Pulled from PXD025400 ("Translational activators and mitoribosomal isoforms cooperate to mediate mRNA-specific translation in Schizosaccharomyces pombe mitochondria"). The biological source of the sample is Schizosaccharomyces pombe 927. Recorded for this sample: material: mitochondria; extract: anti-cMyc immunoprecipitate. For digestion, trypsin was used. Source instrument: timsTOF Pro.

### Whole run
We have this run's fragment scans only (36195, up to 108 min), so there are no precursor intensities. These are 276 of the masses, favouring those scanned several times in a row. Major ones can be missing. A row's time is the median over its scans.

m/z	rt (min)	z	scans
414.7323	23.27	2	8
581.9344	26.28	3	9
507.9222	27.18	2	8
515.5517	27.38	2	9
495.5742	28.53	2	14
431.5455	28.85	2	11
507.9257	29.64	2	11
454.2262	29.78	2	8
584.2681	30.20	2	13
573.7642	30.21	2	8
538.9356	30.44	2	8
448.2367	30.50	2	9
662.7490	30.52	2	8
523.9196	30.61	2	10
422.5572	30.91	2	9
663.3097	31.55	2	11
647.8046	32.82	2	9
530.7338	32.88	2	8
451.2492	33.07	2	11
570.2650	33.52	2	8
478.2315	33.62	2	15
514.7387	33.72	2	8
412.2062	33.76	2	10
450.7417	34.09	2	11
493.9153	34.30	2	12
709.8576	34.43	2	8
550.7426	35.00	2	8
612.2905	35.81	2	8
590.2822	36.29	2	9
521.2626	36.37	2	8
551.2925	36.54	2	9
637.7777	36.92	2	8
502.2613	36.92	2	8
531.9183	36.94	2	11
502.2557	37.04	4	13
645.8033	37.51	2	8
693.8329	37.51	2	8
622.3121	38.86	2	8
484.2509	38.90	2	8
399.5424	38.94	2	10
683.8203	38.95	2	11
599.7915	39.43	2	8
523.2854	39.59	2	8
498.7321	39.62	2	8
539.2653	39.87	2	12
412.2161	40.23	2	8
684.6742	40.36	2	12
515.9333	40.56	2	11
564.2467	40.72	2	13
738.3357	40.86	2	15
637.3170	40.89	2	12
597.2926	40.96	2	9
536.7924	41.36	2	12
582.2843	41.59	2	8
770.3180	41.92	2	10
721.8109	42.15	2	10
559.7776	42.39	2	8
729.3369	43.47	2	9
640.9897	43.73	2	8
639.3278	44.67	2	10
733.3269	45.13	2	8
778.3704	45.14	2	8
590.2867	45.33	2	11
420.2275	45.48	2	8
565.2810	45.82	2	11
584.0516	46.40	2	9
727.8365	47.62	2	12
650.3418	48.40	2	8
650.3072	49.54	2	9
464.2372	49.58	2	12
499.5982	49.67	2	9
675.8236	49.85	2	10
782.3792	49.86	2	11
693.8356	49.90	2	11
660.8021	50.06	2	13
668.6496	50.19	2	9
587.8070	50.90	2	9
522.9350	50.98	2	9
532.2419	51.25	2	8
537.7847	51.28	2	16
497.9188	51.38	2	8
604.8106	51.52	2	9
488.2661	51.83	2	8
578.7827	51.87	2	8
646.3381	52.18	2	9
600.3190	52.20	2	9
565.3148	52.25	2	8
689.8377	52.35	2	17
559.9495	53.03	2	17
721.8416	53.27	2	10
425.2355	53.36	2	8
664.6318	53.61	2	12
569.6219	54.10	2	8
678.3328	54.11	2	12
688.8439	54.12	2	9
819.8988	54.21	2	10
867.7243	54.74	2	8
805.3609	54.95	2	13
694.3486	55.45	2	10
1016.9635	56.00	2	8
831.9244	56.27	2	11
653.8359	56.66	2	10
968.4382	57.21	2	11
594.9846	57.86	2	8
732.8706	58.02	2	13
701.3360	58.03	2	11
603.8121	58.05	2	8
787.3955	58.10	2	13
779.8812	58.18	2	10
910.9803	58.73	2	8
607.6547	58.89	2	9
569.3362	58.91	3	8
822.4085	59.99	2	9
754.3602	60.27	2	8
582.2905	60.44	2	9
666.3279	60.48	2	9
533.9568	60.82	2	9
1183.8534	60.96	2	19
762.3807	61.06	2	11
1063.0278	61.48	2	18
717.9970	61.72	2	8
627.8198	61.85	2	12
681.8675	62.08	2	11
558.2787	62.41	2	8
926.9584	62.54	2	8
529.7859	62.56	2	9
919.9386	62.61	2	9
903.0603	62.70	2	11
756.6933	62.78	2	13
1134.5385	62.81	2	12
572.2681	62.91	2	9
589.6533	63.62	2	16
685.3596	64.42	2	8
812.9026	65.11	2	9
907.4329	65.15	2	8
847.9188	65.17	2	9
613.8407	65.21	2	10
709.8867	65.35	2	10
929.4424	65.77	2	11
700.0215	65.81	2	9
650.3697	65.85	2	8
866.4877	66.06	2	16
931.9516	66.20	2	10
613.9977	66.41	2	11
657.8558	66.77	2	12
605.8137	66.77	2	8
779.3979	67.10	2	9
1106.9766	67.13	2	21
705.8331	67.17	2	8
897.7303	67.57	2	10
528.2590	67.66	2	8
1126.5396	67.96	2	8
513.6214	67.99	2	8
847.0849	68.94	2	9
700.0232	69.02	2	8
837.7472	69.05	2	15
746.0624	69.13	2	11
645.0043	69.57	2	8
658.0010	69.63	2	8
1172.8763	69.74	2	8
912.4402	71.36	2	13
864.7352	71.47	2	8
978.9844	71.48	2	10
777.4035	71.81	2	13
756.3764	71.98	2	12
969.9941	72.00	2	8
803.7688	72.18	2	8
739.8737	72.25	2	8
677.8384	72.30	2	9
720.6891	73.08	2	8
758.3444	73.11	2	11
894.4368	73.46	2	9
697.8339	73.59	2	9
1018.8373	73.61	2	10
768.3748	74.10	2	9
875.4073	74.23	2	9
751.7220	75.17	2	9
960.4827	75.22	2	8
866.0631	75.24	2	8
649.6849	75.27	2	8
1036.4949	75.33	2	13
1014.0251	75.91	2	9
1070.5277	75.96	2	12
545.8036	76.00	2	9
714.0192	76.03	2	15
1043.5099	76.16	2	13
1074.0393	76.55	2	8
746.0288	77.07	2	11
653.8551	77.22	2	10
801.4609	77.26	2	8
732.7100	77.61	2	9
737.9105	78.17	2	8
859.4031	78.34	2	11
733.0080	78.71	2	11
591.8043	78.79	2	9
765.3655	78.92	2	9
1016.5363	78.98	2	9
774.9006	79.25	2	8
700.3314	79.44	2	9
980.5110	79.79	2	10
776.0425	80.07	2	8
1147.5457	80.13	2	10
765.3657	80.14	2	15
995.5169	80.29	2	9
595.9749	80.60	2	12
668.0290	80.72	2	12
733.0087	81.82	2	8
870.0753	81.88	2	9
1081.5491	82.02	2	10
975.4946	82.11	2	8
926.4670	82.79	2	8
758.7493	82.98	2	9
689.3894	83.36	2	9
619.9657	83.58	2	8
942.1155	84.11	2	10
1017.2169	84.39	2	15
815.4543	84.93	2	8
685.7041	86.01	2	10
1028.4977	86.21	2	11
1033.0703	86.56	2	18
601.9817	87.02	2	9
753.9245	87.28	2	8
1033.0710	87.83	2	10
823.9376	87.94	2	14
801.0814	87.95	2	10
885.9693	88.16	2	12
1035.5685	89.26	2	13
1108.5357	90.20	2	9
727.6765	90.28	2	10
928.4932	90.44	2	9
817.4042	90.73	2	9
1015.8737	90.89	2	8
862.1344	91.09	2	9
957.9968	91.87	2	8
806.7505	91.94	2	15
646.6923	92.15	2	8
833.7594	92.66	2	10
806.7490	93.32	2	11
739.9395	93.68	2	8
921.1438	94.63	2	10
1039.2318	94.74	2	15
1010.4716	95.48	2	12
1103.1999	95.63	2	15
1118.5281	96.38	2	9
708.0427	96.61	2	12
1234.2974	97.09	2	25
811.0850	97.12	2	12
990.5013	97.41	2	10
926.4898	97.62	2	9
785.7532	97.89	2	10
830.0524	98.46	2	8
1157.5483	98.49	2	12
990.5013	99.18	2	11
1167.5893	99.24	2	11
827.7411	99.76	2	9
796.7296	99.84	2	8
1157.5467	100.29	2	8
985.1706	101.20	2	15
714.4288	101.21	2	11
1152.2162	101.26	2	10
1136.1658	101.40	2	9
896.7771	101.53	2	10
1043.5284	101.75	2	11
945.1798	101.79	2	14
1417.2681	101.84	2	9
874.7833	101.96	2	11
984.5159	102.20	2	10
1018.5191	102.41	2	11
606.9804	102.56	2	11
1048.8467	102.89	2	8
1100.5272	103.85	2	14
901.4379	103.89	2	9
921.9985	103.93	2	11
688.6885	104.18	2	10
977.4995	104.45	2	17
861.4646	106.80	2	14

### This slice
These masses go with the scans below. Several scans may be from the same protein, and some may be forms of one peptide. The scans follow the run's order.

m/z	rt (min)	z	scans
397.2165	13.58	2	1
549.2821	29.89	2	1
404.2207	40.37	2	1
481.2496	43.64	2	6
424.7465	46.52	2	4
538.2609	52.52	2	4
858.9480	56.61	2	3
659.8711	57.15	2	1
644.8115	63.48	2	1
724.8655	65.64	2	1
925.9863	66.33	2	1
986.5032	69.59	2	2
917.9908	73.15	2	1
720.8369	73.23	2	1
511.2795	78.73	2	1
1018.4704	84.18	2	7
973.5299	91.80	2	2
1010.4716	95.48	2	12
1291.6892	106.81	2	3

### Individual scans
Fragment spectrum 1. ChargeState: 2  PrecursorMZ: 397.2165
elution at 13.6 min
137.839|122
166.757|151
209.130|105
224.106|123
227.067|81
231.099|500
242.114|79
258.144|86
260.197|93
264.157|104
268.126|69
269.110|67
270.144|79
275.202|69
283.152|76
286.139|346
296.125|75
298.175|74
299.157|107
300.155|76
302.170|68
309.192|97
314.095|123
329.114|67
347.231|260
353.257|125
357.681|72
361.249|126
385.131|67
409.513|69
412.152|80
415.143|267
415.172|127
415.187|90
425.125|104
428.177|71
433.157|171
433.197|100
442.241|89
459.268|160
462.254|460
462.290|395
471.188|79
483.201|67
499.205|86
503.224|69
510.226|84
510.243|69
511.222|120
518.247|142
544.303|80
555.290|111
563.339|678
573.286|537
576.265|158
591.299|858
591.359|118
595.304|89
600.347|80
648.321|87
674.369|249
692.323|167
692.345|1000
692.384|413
Peptide: TETTTLK (high, 99%)
Source protein: Probable mitochondrial-processing peptidase subunit beta (qcr1, Q9P7X1)
Peak assignments:
231.099: b2
260.197: y2
361.249: y3
415.187: b4-H2O
433.197: b4
462.290: y4
563.339: y5
674.369: y6-H2O
692.384: y6
Apparently also in the isolation window: TTEDSLK [z=2] - y3 347.231, y4 462.254, y5 591.299, y6 692.345

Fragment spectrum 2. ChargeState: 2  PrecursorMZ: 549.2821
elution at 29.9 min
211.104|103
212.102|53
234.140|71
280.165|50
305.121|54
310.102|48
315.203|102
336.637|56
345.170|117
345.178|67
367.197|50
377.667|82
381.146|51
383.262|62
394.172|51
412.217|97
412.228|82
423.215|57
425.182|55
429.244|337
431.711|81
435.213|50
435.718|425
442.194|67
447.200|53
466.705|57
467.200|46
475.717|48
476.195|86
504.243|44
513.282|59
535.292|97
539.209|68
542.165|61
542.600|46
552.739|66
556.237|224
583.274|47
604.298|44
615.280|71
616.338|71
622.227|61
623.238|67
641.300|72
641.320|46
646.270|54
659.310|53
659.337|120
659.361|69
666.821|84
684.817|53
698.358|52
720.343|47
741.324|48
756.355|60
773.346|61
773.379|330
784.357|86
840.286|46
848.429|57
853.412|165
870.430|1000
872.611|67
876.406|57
Peptide: INPNTENPAK (high, 99%)
Source protein: Protein lsb5 (lsb5, P87308)
Peak assignments:
211.104: b2-NH3
212.102: internal-NP
315.203: y3
412.217: y4-NH3
429.244: y4
435.718: y8^2
442.194: internal-PNTE
556.237: internal-PNTEN
641.320: y6-H2O
659.337: y6
756.355: y7-NH3
773.379: y7
853.412: y8-NH3
870.430: y8

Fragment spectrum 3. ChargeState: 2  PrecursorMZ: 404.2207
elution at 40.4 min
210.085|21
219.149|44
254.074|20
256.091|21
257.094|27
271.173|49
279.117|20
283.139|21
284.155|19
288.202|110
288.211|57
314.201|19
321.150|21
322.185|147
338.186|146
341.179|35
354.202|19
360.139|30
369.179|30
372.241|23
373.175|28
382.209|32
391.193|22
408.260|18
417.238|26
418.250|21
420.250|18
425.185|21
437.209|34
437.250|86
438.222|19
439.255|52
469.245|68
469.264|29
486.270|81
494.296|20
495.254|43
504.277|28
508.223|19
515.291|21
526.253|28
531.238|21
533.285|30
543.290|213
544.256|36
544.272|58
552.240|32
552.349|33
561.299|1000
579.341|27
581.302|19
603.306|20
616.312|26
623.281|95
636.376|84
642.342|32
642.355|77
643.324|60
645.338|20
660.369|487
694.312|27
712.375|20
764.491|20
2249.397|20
Peptide: FVGSEIR (high, 99%)
Source protein: Probable mitochondrial-processing peptidase subunit beta (qcr1, Q9P7X1)
Peak assignments:
219.149: a2
271.173: y2-NH3
288.202: y2
391.193: b4
417.238: y3
486.270: y4-H2O
504.277: y4
543.290: y5-H2O
544.272: y5-NH3
561.299: y5
642.355: y6-H2O
660.369: y6

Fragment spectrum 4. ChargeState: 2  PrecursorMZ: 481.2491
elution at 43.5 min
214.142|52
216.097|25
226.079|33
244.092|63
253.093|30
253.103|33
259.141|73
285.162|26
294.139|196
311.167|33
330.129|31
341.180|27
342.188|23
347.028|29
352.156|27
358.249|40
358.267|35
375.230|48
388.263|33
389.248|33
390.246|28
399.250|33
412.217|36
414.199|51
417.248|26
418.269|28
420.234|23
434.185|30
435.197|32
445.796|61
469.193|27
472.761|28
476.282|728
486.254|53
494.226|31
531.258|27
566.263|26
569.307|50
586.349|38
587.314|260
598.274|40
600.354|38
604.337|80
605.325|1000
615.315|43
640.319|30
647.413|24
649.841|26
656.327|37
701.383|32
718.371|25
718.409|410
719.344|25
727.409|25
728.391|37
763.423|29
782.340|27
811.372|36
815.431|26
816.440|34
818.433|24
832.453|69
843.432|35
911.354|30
Peptide: ENIESLTR (high, 99%)
Source protein: Probable mitochondrial-processing peptidase subunit beta (qcr1, Q9P7X1)
Peak assignments:
216.097: a2
226.079: b2-H2O
244.092: b2
259.141: y2-NH3
389.248: y3
469.193: b4-NH3
476.282: y4
587.314: y5-H2O
605.325: y5
701.383: y6-NH3
718.409: y6
815.431: y7-NH3
832.453: y7

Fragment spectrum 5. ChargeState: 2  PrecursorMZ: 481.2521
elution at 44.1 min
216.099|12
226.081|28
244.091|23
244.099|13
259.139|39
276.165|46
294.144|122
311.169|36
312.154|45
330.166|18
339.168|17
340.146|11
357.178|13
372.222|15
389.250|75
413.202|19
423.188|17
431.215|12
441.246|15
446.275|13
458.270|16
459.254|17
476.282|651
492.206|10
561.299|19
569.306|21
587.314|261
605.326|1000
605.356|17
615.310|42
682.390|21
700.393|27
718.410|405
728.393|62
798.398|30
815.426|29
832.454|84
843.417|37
Same precursor as scan 4. Shared peaks include that scan's b2, y3, y4, y5, y6 and y7.
Peptide: ENIESLTR (high, 99%)
Source protein: Probable mitochondrial-processing peptidase subunit beta (qcr1, Q9P7X1)
Peak assignments:
216.099: a2
226.081: b2-H2O
244.091: b2
259.139: y2-NH3
276.165: y2
312.154: internal-IES-H2O
330.166: internal-IES
339.168: b3-H2O
340.146: b3-NH3
357.178: b3
372.222: y3-NH3
389.250: y3
431.215: internal-ESLT
458.270: y4-H2O
459.254: y4-NH3
476.282: y4
587.314: y5-H2O
605.326: y5
700.393: y6-H2O
718.410: y6
815.426: y7-NH3
832.454: y7

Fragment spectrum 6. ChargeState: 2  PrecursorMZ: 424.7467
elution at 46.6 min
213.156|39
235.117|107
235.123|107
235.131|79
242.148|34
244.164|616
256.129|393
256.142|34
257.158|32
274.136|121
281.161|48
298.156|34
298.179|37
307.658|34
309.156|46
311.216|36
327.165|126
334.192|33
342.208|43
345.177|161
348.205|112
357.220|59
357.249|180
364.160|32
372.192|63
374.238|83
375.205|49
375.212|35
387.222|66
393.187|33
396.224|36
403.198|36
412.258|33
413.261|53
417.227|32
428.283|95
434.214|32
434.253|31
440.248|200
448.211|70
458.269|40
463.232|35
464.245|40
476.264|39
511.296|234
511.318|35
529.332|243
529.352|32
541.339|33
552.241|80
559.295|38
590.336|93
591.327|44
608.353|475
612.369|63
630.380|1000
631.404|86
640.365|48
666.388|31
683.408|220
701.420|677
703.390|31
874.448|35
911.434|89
Peptide: FATTALPK (high, 99%)
Source protein: Probable mitochondrial-processing peptidase subunit beta (qcr1, Q9P7X1)
Peak assignments:
244.164: y2
342.208: y7-H2O^2
345.177: internal-ATTA
357.249: y3
387.222: internal-TTAL
403.198: b4-H2O
428.283: y4
511.318: y5-H2O
529.332: y5
612.369: y6-H2O
630.380: y6
683.408: y7-H2O
701.420: y7

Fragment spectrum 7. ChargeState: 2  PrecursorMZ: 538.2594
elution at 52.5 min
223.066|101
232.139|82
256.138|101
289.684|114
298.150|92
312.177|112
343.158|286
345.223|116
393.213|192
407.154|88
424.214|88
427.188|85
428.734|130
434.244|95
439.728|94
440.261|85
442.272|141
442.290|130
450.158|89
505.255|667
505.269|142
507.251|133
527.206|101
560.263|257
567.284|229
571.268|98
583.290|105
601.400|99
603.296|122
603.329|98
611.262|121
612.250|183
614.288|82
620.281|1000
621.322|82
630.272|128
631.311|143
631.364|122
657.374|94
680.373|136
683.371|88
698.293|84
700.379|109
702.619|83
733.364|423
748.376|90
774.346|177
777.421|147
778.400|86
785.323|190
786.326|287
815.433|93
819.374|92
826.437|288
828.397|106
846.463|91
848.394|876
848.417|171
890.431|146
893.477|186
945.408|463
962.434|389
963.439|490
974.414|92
Peptide: INDLDC[Carbamidomethyl]LGR (high, 99%)
Source protein: Inositol-1,4,5-trisphosphate 5-phosphatase 2 (syj2, Q9USQ6)
Peak assignments:
232.139: y2
343.158: b3
345.223: y3
505.255: y4
571.268: b5
620.281: y5
733.364: y6
848.394: y7
945.408: y8-NH3
962.434: y8

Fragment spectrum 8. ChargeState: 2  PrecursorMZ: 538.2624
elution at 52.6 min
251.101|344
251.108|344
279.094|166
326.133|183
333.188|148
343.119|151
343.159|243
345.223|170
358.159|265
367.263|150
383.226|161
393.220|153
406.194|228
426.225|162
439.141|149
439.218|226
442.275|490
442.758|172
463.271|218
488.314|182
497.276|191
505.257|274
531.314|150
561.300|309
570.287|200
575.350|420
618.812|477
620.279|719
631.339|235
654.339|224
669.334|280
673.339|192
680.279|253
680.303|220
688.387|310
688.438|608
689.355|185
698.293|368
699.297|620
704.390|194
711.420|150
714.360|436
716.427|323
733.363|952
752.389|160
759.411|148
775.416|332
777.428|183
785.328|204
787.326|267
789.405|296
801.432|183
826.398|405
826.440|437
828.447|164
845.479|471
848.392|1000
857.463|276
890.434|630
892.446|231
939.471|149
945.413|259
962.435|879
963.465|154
The same precursor as scan 7 and at about the same time. Shared peaks include that scan's b3, y3, y4, y5, y6, y7 and y8.
Peptide: INDLDC[Carbamidomethyl]LGR (high, 99%)
Source protein: Inositol-1,4,5-trisphosphate 5-phosphatase 2 (syj2, Q9USQ6)
Peak assignments:
326.133: b3-NH3
343.159: b3
345.223: y3
439.218: b4-NH3
505.257: y4
620.279: y5
733.363: y6
848.392: y7
945.413: y8-NH3
962.435: y8

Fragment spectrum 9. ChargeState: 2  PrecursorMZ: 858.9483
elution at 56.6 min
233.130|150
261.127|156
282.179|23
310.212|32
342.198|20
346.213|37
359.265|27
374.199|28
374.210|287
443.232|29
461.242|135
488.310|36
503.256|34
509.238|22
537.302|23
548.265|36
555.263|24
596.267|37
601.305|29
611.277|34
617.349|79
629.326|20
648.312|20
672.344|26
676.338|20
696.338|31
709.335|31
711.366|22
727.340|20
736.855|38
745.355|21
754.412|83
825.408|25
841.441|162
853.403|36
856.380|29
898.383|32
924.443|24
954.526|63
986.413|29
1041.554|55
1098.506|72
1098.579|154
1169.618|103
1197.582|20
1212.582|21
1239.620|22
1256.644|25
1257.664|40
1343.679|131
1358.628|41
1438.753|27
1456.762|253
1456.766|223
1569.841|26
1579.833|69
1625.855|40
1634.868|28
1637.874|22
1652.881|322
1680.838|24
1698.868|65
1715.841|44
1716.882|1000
Peptide: M[Oxidation]IISSAGSISHEELVK (high, 99%)
Source protein: Probable mitochondrial-processing peptidase subunit beta (qcr1, Q9P7X1)
Peak assignments:
233.130: a2
261.127: b2
310.212: b3-CH4SO
346.213: a3
359.265: y3
374.210: b3
443.232: b4-H2O
461.242: b4
488.310: y4
509.238: internal-HEEL
601.305: b6-H2O
617.349: y5
672.344: y13^2
676.338: b7
745.355: b8-H2O
754.412: y6
841.441: y7
954.526: y8
1041.554: y9
1098.579: y10
1169.618: y11
1239.620: y12-NH3
1256.644: y12
1343.679: y13
1358.628: b13
1438.753: y14-H2O
1456.766: y14
1569.841: y15
1716.882: prec

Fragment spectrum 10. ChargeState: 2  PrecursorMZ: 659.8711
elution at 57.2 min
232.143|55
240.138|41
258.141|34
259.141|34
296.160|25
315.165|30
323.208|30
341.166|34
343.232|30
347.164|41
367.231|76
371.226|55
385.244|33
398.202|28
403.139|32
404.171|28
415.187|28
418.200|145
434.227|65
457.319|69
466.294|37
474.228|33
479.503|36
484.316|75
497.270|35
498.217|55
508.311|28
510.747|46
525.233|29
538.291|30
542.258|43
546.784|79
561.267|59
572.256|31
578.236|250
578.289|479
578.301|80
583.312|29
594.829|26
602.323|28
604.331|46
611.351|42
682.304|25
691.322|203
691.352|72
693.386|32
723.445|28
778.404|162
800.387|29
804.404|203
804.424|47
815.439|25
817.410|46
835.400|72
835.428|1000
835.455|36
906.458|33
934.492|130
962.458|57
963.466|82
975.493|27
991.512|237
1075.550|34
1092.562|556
Peptide: LITGVGSIGSSATR (high, 99%)
Source protein: Inositol-1,4,5-trisphosphate 5-phosphatase 2 (syj2, Q9USQ6)
Peak assignments:
259.141: y2-NH3
315.165: internal-TGVG
367.231: b4-H2O
371.226: internal-ITGV
385.244: b4
484.316: b5
546.784: y12^2
561.267: y6-NH3
578.289: y6
723.445: b8-H2O
778.404: y8
817.410: y9-H2O
835.428: y9
934.492: y10
991.512: y11
1092.562: y12
Apparently also in the isolation window: LDEGTIIC[Carbamidomethyl]ADGR [z=2] - y3 347.164, y4 418.200, y5 578.236, y6 691.322, y7 804.404

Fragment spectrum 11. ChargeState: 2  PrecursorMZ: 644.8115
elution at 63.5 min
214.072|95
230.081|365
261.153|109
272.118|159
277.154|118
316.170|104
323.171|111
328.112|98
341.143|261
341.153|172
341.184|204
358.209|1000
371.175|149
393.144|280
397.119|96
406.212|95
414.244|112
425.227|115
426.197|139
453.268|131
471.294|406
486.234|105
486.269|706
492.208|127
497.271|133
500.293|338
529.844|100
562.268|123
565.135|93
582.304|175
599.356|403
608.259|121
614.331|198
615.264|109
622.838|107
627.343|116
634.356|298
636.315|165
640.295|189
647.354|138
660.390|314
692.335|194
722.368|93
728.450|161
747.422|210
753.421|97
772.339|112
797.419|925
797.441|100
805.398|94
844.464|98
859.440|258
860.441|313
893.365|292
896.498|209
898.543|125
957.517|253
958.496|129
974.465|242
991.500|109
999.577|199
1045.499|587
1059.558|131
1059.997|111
Peptide: DNYVYYLPNK (high, 99%)
Source protein: Endoplasmic reticulum membrane protein 65 (SPBC13G1.05, O60067)
Peak assignments:
230.081: b2
261.153: y2
341.184: y3-NH3
358.209: y3
393.144: b3
471.294: y4
492.208: b4
634.356: y5
797.419: y6
896.498: y7
1059.558: y8

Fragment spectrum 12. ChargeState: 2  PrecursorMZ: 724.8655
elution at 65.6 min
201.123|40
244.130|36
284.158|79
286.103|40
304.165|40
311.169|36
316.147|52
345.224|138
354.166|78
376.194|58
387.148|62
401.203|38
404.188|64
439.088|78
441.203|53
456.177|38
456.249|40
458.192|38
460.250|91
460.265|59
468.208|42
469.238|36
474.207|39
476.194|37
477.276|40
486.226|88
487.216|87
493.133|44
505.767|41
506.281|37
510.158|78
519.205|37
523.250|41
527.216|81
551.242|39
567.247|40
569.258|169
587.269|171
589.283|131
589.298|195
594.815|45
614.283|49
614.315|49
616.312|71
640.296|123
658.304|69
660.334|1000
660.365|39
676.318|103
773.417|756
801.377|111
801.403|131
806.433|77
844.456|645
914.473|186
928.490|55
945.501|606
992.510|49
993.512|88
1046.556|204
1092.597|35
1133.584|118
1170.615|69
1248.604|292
Peptide: SLDSTTAIAEDIGR (high, 99%)
Source protein: Probable mitochondrial-processing peptidase subunit beta (qcr1, Q9P7X1)
Peak assignments:
201.123: b2
316.147: b3
345.224: y3
460.250: y4
486.226: b5-H2O
587.269: b6-H2O
589.298: y5
658.304: b7-H2O
660.334: y6
676.318: b7
773.417: y7
844.456: y8
928.490: y9-NH3
945.501: y9
1046.556: y10
1133.584: y11
1248.604: y12

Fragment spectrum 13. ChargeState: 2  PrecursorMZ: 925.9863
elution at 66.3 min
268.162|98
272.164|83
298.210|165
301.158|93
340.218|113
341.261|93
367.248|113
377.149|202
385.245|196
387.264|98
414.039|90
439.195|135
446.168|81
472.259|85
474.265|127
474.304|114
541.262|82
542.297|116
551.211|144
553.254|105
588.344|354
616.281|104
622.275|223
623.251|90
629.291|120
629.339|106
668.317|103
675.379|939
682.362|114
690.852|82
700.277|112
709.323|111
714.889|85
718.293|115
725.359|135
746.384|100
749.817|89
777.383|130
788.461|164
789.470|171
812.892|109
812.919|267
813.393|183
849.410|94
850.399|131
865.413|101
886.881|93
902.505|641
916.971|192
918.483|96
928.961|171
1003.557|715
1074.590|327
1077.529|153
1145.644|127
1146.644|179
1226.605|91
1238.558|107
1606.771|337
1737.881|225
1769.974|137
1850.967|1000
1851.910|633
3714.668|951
Peptide: LIASSSM[Oxidation]AATNLSNSLVR (high, 99%)
Source protein: Protein lsb5 (lsb5, P87308)
Peak assignments:
298.210: b3
377.149: internal-SM[Oxidation]AA
385.245: b4
474.304: y4
588.344: y5
675.379: y6
725.359: y14-NH3^2
777.383: b8
788.461: y7
812.892: y16^2
813.393: y16^2 iso1
902.505: y8
916.971: prec-H2O^2
1003.557: y9
1074.590: y10
1606.771: y16-H2O
1737.881: y17
1850.967: prec

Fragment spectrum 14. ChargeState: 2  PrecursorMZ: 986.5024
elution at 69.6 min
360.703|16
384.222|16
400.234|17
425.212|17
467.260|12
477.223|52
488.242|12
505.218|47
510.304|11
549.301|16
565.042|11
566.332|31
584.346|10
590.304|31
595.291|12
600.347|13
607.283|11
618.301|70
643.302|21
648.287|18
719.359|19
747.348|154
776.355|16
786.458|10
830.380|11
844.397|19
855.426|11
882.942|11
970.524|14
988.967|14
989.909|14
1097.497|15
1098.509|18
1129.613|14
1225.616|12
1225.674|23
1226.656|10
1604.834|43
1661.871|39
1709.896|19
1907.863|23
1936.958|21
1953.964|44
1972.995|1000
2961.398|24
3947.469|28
Peptide: YFGHLEPSAEQLSLGAPR (high, 99%)
Source protein: Probable mitochondrial-processing peptidase subunit beta (qcr1, Q9P7X1)
Peak assignments:
400.234: y4
477.223: a4
505.218: b4
590.304: a5
600.347: y6
618.301: b5
747.348: b6
844.397: b7
970.524: y9
1225.674: y12
1604.834: y15
1661.871: y16

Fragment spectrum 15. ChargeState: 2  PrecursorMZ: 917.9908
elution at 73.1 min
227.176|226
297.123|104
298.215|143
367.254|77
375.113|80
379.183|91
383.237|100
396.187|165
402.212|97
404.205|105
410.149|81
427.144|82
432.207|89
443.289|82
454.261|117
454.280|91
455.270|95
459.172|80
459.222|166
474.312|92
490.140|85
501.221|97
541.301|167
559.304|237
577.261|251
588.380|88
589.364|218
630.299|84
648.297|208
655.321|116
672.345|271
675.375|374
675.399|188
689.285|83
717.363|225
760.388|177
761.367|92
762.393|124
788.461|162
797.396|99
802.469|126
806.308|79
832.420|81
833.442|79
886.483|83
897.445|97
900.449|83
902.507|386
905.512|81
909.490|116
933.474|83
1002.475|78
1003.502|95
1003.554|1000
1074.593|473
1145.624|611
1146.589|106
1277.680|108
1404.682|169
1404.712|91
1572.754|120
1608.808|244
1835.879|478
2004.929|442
Relative to scan 13, this peptide measures about 15.99 Da lighter. The peaks in common include that scan's b3, y4, y6, y7, y8, y9 and y10.
Peptide: LIASSSMAATNLSNSLVR (high, 99%)
Source protein: Protein lsb5 (lsb5, P87308)
Peak assignments:
227.176: b2
298.215: b3
454.261: b5-H2O
474.312: y4
541.301: b6-H2O
559.304: b6
672.345: b7-H2O
675.375: y6
717.363: y14-NH3^2
760.388: y15-H2O^2
788.461: y7
832.420: b9
902.507: y8
909.490: prec-NH3^2
933.474: b10
1003.554: y9
1074.593: y10
1145.624: y11
1608.808: y16

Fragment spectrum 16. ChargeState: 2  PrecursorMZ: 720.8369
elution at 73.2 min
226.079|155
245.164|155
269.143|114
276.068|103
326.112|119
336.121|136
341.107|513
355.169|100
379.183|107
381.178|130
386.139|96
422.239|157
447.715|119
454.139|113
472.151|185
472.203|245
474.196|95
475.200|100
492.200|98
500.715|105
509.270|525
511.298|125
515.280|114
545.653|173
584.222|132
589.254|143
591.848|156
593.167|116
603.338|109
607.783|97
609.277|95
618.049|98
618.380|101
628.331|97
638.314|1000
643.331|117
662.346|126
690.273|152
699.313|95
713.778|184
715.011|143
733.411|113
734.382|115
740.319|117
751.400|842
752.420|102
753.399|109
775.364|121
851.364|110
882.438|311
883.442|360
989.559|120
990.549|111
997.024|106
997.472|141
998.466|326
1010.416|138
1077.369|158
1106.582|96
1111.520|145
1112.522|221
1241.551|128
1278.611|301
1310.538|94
Peptide: SIENDMLESFQK (high, 99%)
Source protein: Inositol-1,4,5-trisphosphate 5-phosphatase 2 (syj2, Q9USQ6)
Peak assignments:
422.239: y3
472.203: internal-IEND
509.270: y4
638.314: y5
690.273: b6
734.382: y6-NH3
751.400: y6
882.438: y7
997.472: y8
1111.520: y9

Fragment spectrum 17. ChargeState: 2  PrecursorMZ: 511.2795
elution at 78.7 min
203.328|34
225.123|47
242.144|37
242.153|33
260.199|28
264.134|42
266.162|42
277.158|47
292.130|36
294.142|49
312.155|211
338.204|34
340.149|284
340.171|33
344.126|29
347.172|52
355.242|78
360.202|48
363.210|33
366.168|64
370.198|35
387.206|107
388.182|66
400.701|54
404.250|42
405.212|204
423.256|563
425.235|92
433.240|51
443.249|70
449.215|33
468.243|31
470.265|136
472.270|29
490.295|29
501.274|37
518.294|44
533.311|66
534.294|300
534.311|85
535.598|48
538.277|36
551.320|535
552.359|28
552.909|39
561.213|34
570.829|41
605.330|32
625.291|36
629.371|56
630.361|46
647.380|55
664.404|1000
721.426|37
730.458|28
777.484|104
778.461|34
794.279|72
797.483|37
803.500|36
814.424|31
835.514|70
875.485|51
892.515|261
Peptide: EDLLQYIK (high, 99%)
Source protein: Probable mitochondrial-processing peptidase subunit beta (qcr1, Q9P7X1)
Peak assignments:
260.199: y2
264.134: internal-QY-CO
277.158: internal-YI
292.130: internal-QY
340.149: b3-H2O
405.212: internal-LQY
423.256: y3
470.265: internal-DLLQ
533.311: y4-H2O
534.294: y4-NH3
551.320: y4
647.380: y5-NH3
664.404: y5
777.484: y6
875.485: y7-NH3
892.515: y7

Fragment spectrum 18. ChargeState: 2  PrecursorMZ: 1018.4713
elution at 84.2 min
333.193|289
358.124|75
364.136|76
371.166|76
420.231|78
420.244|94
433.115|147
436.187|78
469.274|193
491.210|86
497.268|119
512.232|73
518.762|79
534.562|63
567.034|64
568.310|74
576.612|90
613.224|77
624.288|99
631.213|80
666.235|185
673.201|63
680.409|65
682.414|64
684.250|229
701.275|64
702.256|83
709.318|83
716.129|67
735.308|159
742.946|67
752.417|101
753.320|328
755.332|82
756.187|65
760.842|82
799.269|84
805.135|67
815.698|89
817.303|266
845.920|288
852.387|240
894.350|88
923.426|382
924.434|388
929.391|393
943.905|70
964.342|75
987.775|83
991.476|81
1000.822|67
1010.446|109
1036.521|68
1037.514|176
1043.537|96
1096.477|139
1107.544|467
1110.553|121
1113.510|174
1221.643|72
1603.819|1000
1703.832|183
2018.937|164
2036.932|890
Peptide: DDDSPTANIAIAVEGM[Oxidation]SWK (high, 99%)
Source protein: Probable mitochondrial-processing peptidase subunit beta (qcr1, Q9P7X1)
Peak assignments:
333.193: y2
420.231: y3
433.115: b4
497.268: internal-PTANI
518.762: y9^2
568.310: internal-PTANIA
624.288: y5
631.213: b6
684.250: b7-H2O
702.256: b7
735.308: y6-H2O
753.320: y6
799.269: b8-NH3
845.920: y16^2
852.387: y7
923.426: y8
924.434: y8 iso1
929.391: b9
1036.521: y9
1096.477: b11-NH3
1107.544: y10
1113.510: b11
1603.819: y15

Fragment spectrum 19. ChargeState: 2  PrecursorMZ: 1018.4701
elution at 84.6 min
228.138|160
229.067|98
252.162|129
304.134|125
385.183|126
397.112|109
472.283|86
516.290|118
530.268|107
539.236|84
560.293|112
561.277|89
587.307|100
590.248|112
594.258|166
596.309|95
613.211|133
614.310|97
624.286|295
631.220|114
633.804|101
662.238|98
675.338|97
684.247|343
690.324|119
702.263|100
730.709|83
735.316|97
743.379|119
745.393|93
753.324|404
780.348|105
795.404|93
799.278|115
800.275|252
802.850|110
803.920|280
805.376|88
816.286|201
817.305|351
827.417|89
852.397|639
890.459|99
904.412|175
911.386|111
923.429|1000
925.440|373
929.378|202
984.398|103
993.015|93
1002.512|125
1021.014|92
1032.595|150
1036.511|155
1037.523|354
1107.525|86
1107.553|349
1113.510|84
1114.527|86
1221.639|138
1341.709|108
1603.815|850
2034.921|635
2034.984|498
The same precursor as scan 18 and at about the same time. The peaks in common include scan 18's b11, y5, y6, y7, y8, y9, y10 and y15.
Peptide: DDDSPTANIAIAVEGM[Oxidation]SWK (high, 99%)
Source protein: Probable mitochondrial-processing peptidase subunit beta (qcr1, Q9P7X1)
Peak assignments:
613.211: b6-H2O
624.286: y5
631.220: b6
684.247: b7-H2O
702.263: b7
735.316: y6-H2O
753.324: y6
799.278: b8-NH3
816.286: b8
852.397: y7
911.386: b9-H2O
923.429: y8
929.378: b9
1036.511: y9
1107.553: y10
1113.510: b11
1341.709: y13-CH4SO
1603.815: y15

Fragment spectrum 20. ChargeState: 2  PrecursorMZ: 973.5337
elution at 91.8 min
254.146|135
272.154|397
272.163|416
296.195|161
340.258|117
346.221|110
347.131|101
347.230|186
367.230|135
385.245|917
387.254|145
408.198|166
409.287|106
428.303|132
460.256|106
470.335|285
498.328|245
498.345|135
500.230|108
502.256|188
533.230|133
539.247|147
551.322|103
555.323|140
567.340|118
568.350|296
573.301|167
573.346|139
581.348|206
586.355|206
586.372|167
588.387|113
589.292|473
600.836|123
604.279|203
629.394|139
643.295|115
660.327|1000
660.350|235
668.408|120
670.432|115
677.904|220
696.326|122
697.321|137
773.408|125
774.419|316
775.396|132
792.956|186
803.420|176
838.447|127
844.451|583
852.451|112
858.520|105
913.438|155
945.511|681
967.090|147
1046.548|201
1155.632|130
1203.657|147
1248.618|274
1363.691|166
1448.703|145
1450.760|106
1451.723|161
Compared with scan 12, this peptide measures about 497.34 Da heavier. The peaks in common include that scan's y4, y5, y6, y7, y8, y9, y10 and y12.
Peptide: ASLLLSLDSTTAIAEDIGR (high, 99%)
Source protein: Probable mitochondrial-processing peptidase subunit beta (qcr1, Q9P7X1)
Peak assignments:
254.146: b3-H2O
272.163: b3
340.258: internal-LLL
367.230: b4-H2O
385.245: b4
460.256: y4
470.335: a5
498.328: b5
567.340: b6-H2O
589.292: y5
643.295: y6-NH3
660.327: y6
773.408: y7
844.451: y8
945.511: y9
1046.548: y10
1155.632: b12-H2O
1248.618: y12
1448.703: y14

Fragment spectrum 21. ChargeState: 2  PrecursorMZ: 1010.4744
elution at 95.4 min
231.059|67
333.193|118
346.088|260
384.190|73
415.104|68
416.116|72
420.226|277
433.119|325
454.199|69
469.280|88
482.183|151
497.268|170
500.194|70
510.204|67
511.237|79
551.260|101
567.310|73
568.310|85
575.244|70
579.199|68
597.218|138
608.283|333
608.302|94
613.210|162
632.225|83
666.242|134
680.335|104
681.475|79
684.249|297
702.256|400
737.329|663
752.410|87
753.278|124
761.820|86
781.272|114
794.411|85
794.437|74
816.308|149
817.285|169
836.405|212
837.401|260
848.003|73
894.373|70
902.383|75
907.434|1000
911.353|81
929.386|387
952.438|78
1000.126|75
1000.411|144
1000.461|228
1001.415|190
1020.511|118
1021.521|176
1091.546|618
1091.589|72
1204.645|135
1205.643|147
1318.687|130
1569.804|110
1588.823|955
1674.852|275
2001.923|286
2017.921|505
Against scan 19, the neutral mass is about 15.99 Da lighter. The peaks in common include scan 19's b7 and b9. Moved by the same mass: scan 19's y5 to 608.283, y6 to 737.329, y7 to 836.405, y8 to 907.434, y9 to 1020.511.
Peptide: DDDSPTANIAIAVEGMSWK (high, 99%)
Source protein: Probable mitochondrial-processing peptidase subunit beta (qcr1, Q9P7X1)
Peak assignments:
231.059: b2
333.193: y2
346.088: b3
384.190: internal-PTAN
415.104: b4-H2O
420.226: y3
433.119: b4
497.268: internal-PTANI
551.260: y4
568.310: internal-PTANIA
608.283: y5
613.210: b6-H2O
684.249: b7-H2O
702.256: b7
737.329: y6
794.411: y15^2
816.308: b8
836.405: y7
907.434: y8
929.386: b9
1000.411: b10
1020.511: y9
1091.546: y10
1204.645: y11
1205.643: y11 iso1
1318.687: y12
1569.804: y15-H2O
1674.852: y16

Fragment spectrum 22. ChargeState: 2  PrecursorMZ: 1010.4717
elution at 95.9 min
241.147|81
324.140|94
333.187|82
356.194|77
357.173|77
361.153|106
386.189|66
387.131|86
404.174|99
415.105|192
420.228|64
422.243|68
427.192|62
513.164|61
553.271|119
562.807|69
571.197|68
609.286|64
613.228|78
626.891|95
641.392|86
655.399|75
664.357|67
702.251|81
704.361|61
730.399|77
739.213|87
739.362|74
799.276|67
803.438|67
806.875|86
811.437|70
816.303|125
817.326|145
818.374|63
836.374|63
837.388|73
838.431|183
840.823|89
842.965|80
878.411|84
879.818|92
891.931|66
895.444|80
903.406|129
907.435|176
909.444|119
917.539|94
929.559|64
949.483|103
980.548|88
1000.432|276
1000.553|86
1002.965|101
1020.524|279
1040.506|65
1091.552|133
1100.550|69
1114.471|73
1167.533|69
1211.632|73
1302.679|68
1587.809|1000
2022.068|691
The same precursor as scan 21. Recurring here: scan 21's b7, b8, b10, y2, y3, y8, y9 and y10.
Peptide: DDDSPTANIAIAVEGMSWK (high, 99%)
Source protein: Probable mitochondrial-processing peptidase subunit beta (qcr1, Q9P7X1)
Peak assignments:
333.187: y2
415.105: b4-H2O
420.228: y3
702.251: b7
799.276: b8-NH3
816.303: b8
818.374: y7-H2O
895.444: y17^2
907.435: y8
1000.432: b10
1020.524: y9
1091.552: y10
1167.533: b12-NH3
1587.809: y15

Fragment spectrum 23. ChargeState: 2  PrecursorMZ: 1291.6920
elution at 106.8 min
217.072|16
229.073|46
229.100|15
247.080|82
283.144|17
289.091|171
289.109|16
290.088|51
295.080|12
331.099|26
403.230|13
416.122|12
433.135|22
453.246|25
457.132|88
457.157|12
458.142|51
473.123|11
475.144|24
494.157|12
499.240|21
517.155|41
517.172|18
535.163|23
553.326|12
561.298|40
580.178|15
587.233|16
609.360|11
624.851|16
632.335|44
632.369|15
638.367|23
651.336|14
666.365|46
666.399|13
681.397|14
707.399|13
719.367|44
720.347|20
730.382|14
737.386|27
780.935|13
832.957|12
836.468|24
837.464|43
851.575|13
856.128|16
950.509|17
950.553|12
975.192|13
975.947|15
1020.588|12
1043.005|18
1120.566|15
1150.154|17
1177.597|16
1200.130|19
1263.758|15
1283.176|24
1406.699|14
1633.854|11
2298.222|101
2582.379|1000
Peptide: NAVPNAVAVLADILTNSSISASAVER (fairly high, 90%)
Source protein: Probable mitochondrial-processing peptidase subunit beta (qcr1, Q9P7X1)
Peak assignments:
403.230: y3
561.298: y5
632.335: y6
638.367: a7
666.365: b7
719.367: y7
737.386: b8
836.468: b9
950.509: y19-NH3^2
1020.588: b11
1120.566: y11
1283.176: prec-NH3^2
1633.854: y16
2298.222: y23
2582.379: prec

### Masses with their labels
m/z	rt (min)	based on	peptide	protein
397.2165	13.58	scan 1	TETTTLK	qcr1
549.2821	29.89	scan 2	INPNTENPAK	lsb5
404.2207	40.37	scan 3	FVGSEIR	qcr1
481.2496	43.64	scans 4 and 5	ENIESLTR	qcr1
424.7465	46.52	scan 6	FATTALPK	qcr1
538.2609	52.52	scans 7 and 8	INDLDC[Carbamidomethyl]LGR	syj2
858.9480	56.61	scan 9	M[Oxidation]IISSAGSISHEELVK	qcr1
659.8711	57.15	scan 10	LITGVGSIGSSATR	syj2
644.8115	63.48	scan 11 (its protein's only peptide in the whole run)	DNYVYYLPNK	SPBC13G1.05 (rests on one peptide)
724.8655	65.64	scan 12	SLDSTTAIAEDIGR	qcr1
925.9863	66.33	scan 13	LIASSSM[Oxidation]AATNLSNSLVR	lsb5
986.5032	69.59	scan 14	YFGHLEPSAEQLSLGAPR	qcr1
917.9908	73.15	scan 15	LIASSSMAATNLSNSLVR	lsb5
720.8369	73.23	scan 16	SIENDMLESFQK	syj2
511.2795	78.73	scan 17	EDLLQYIK	qcr1
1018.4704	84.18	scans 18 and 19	DDDSPTANIAIAVEGM[Oxidation]SWK	qcr1
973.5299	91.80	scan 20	ASLLLSLDSTTAIAEDIGR	qcr1
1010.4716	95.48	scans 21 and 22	DDDSPTANIAIAVEGMSWK	qcr1
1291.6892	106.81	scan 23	NAVPNAVAVLADILTNSSISASAVER	qcr1

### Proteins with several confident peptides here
- Scans 1, 3, 4, 5, 6, 9, 12, 14, 17, 18, 19, 20, 21, 22 and 23: 11 peptides of Probable mitochondrial-processing peptidase subunit beta (qcr1, Q9P7X1). These scans cover residues 14-28, 113-138, 181-196, 204-219, 224-241, 247-253, 256-274 and 374-392 of its 457 residues.
- Scans 2, 13 and 15: 2 peptides of Protein lsb5 (lsb5, P87308). These scans cover residues 168-195 of its 304 residues.
- Scans 7, 8, 10 and 16: 3 peptides of Inositol-1,4,5-trisphosphate 5-phosphatase 2 (syj2, Q9USQ6). These scans cover residues 411-422, 427-435 and 481-494 of its 889 residues.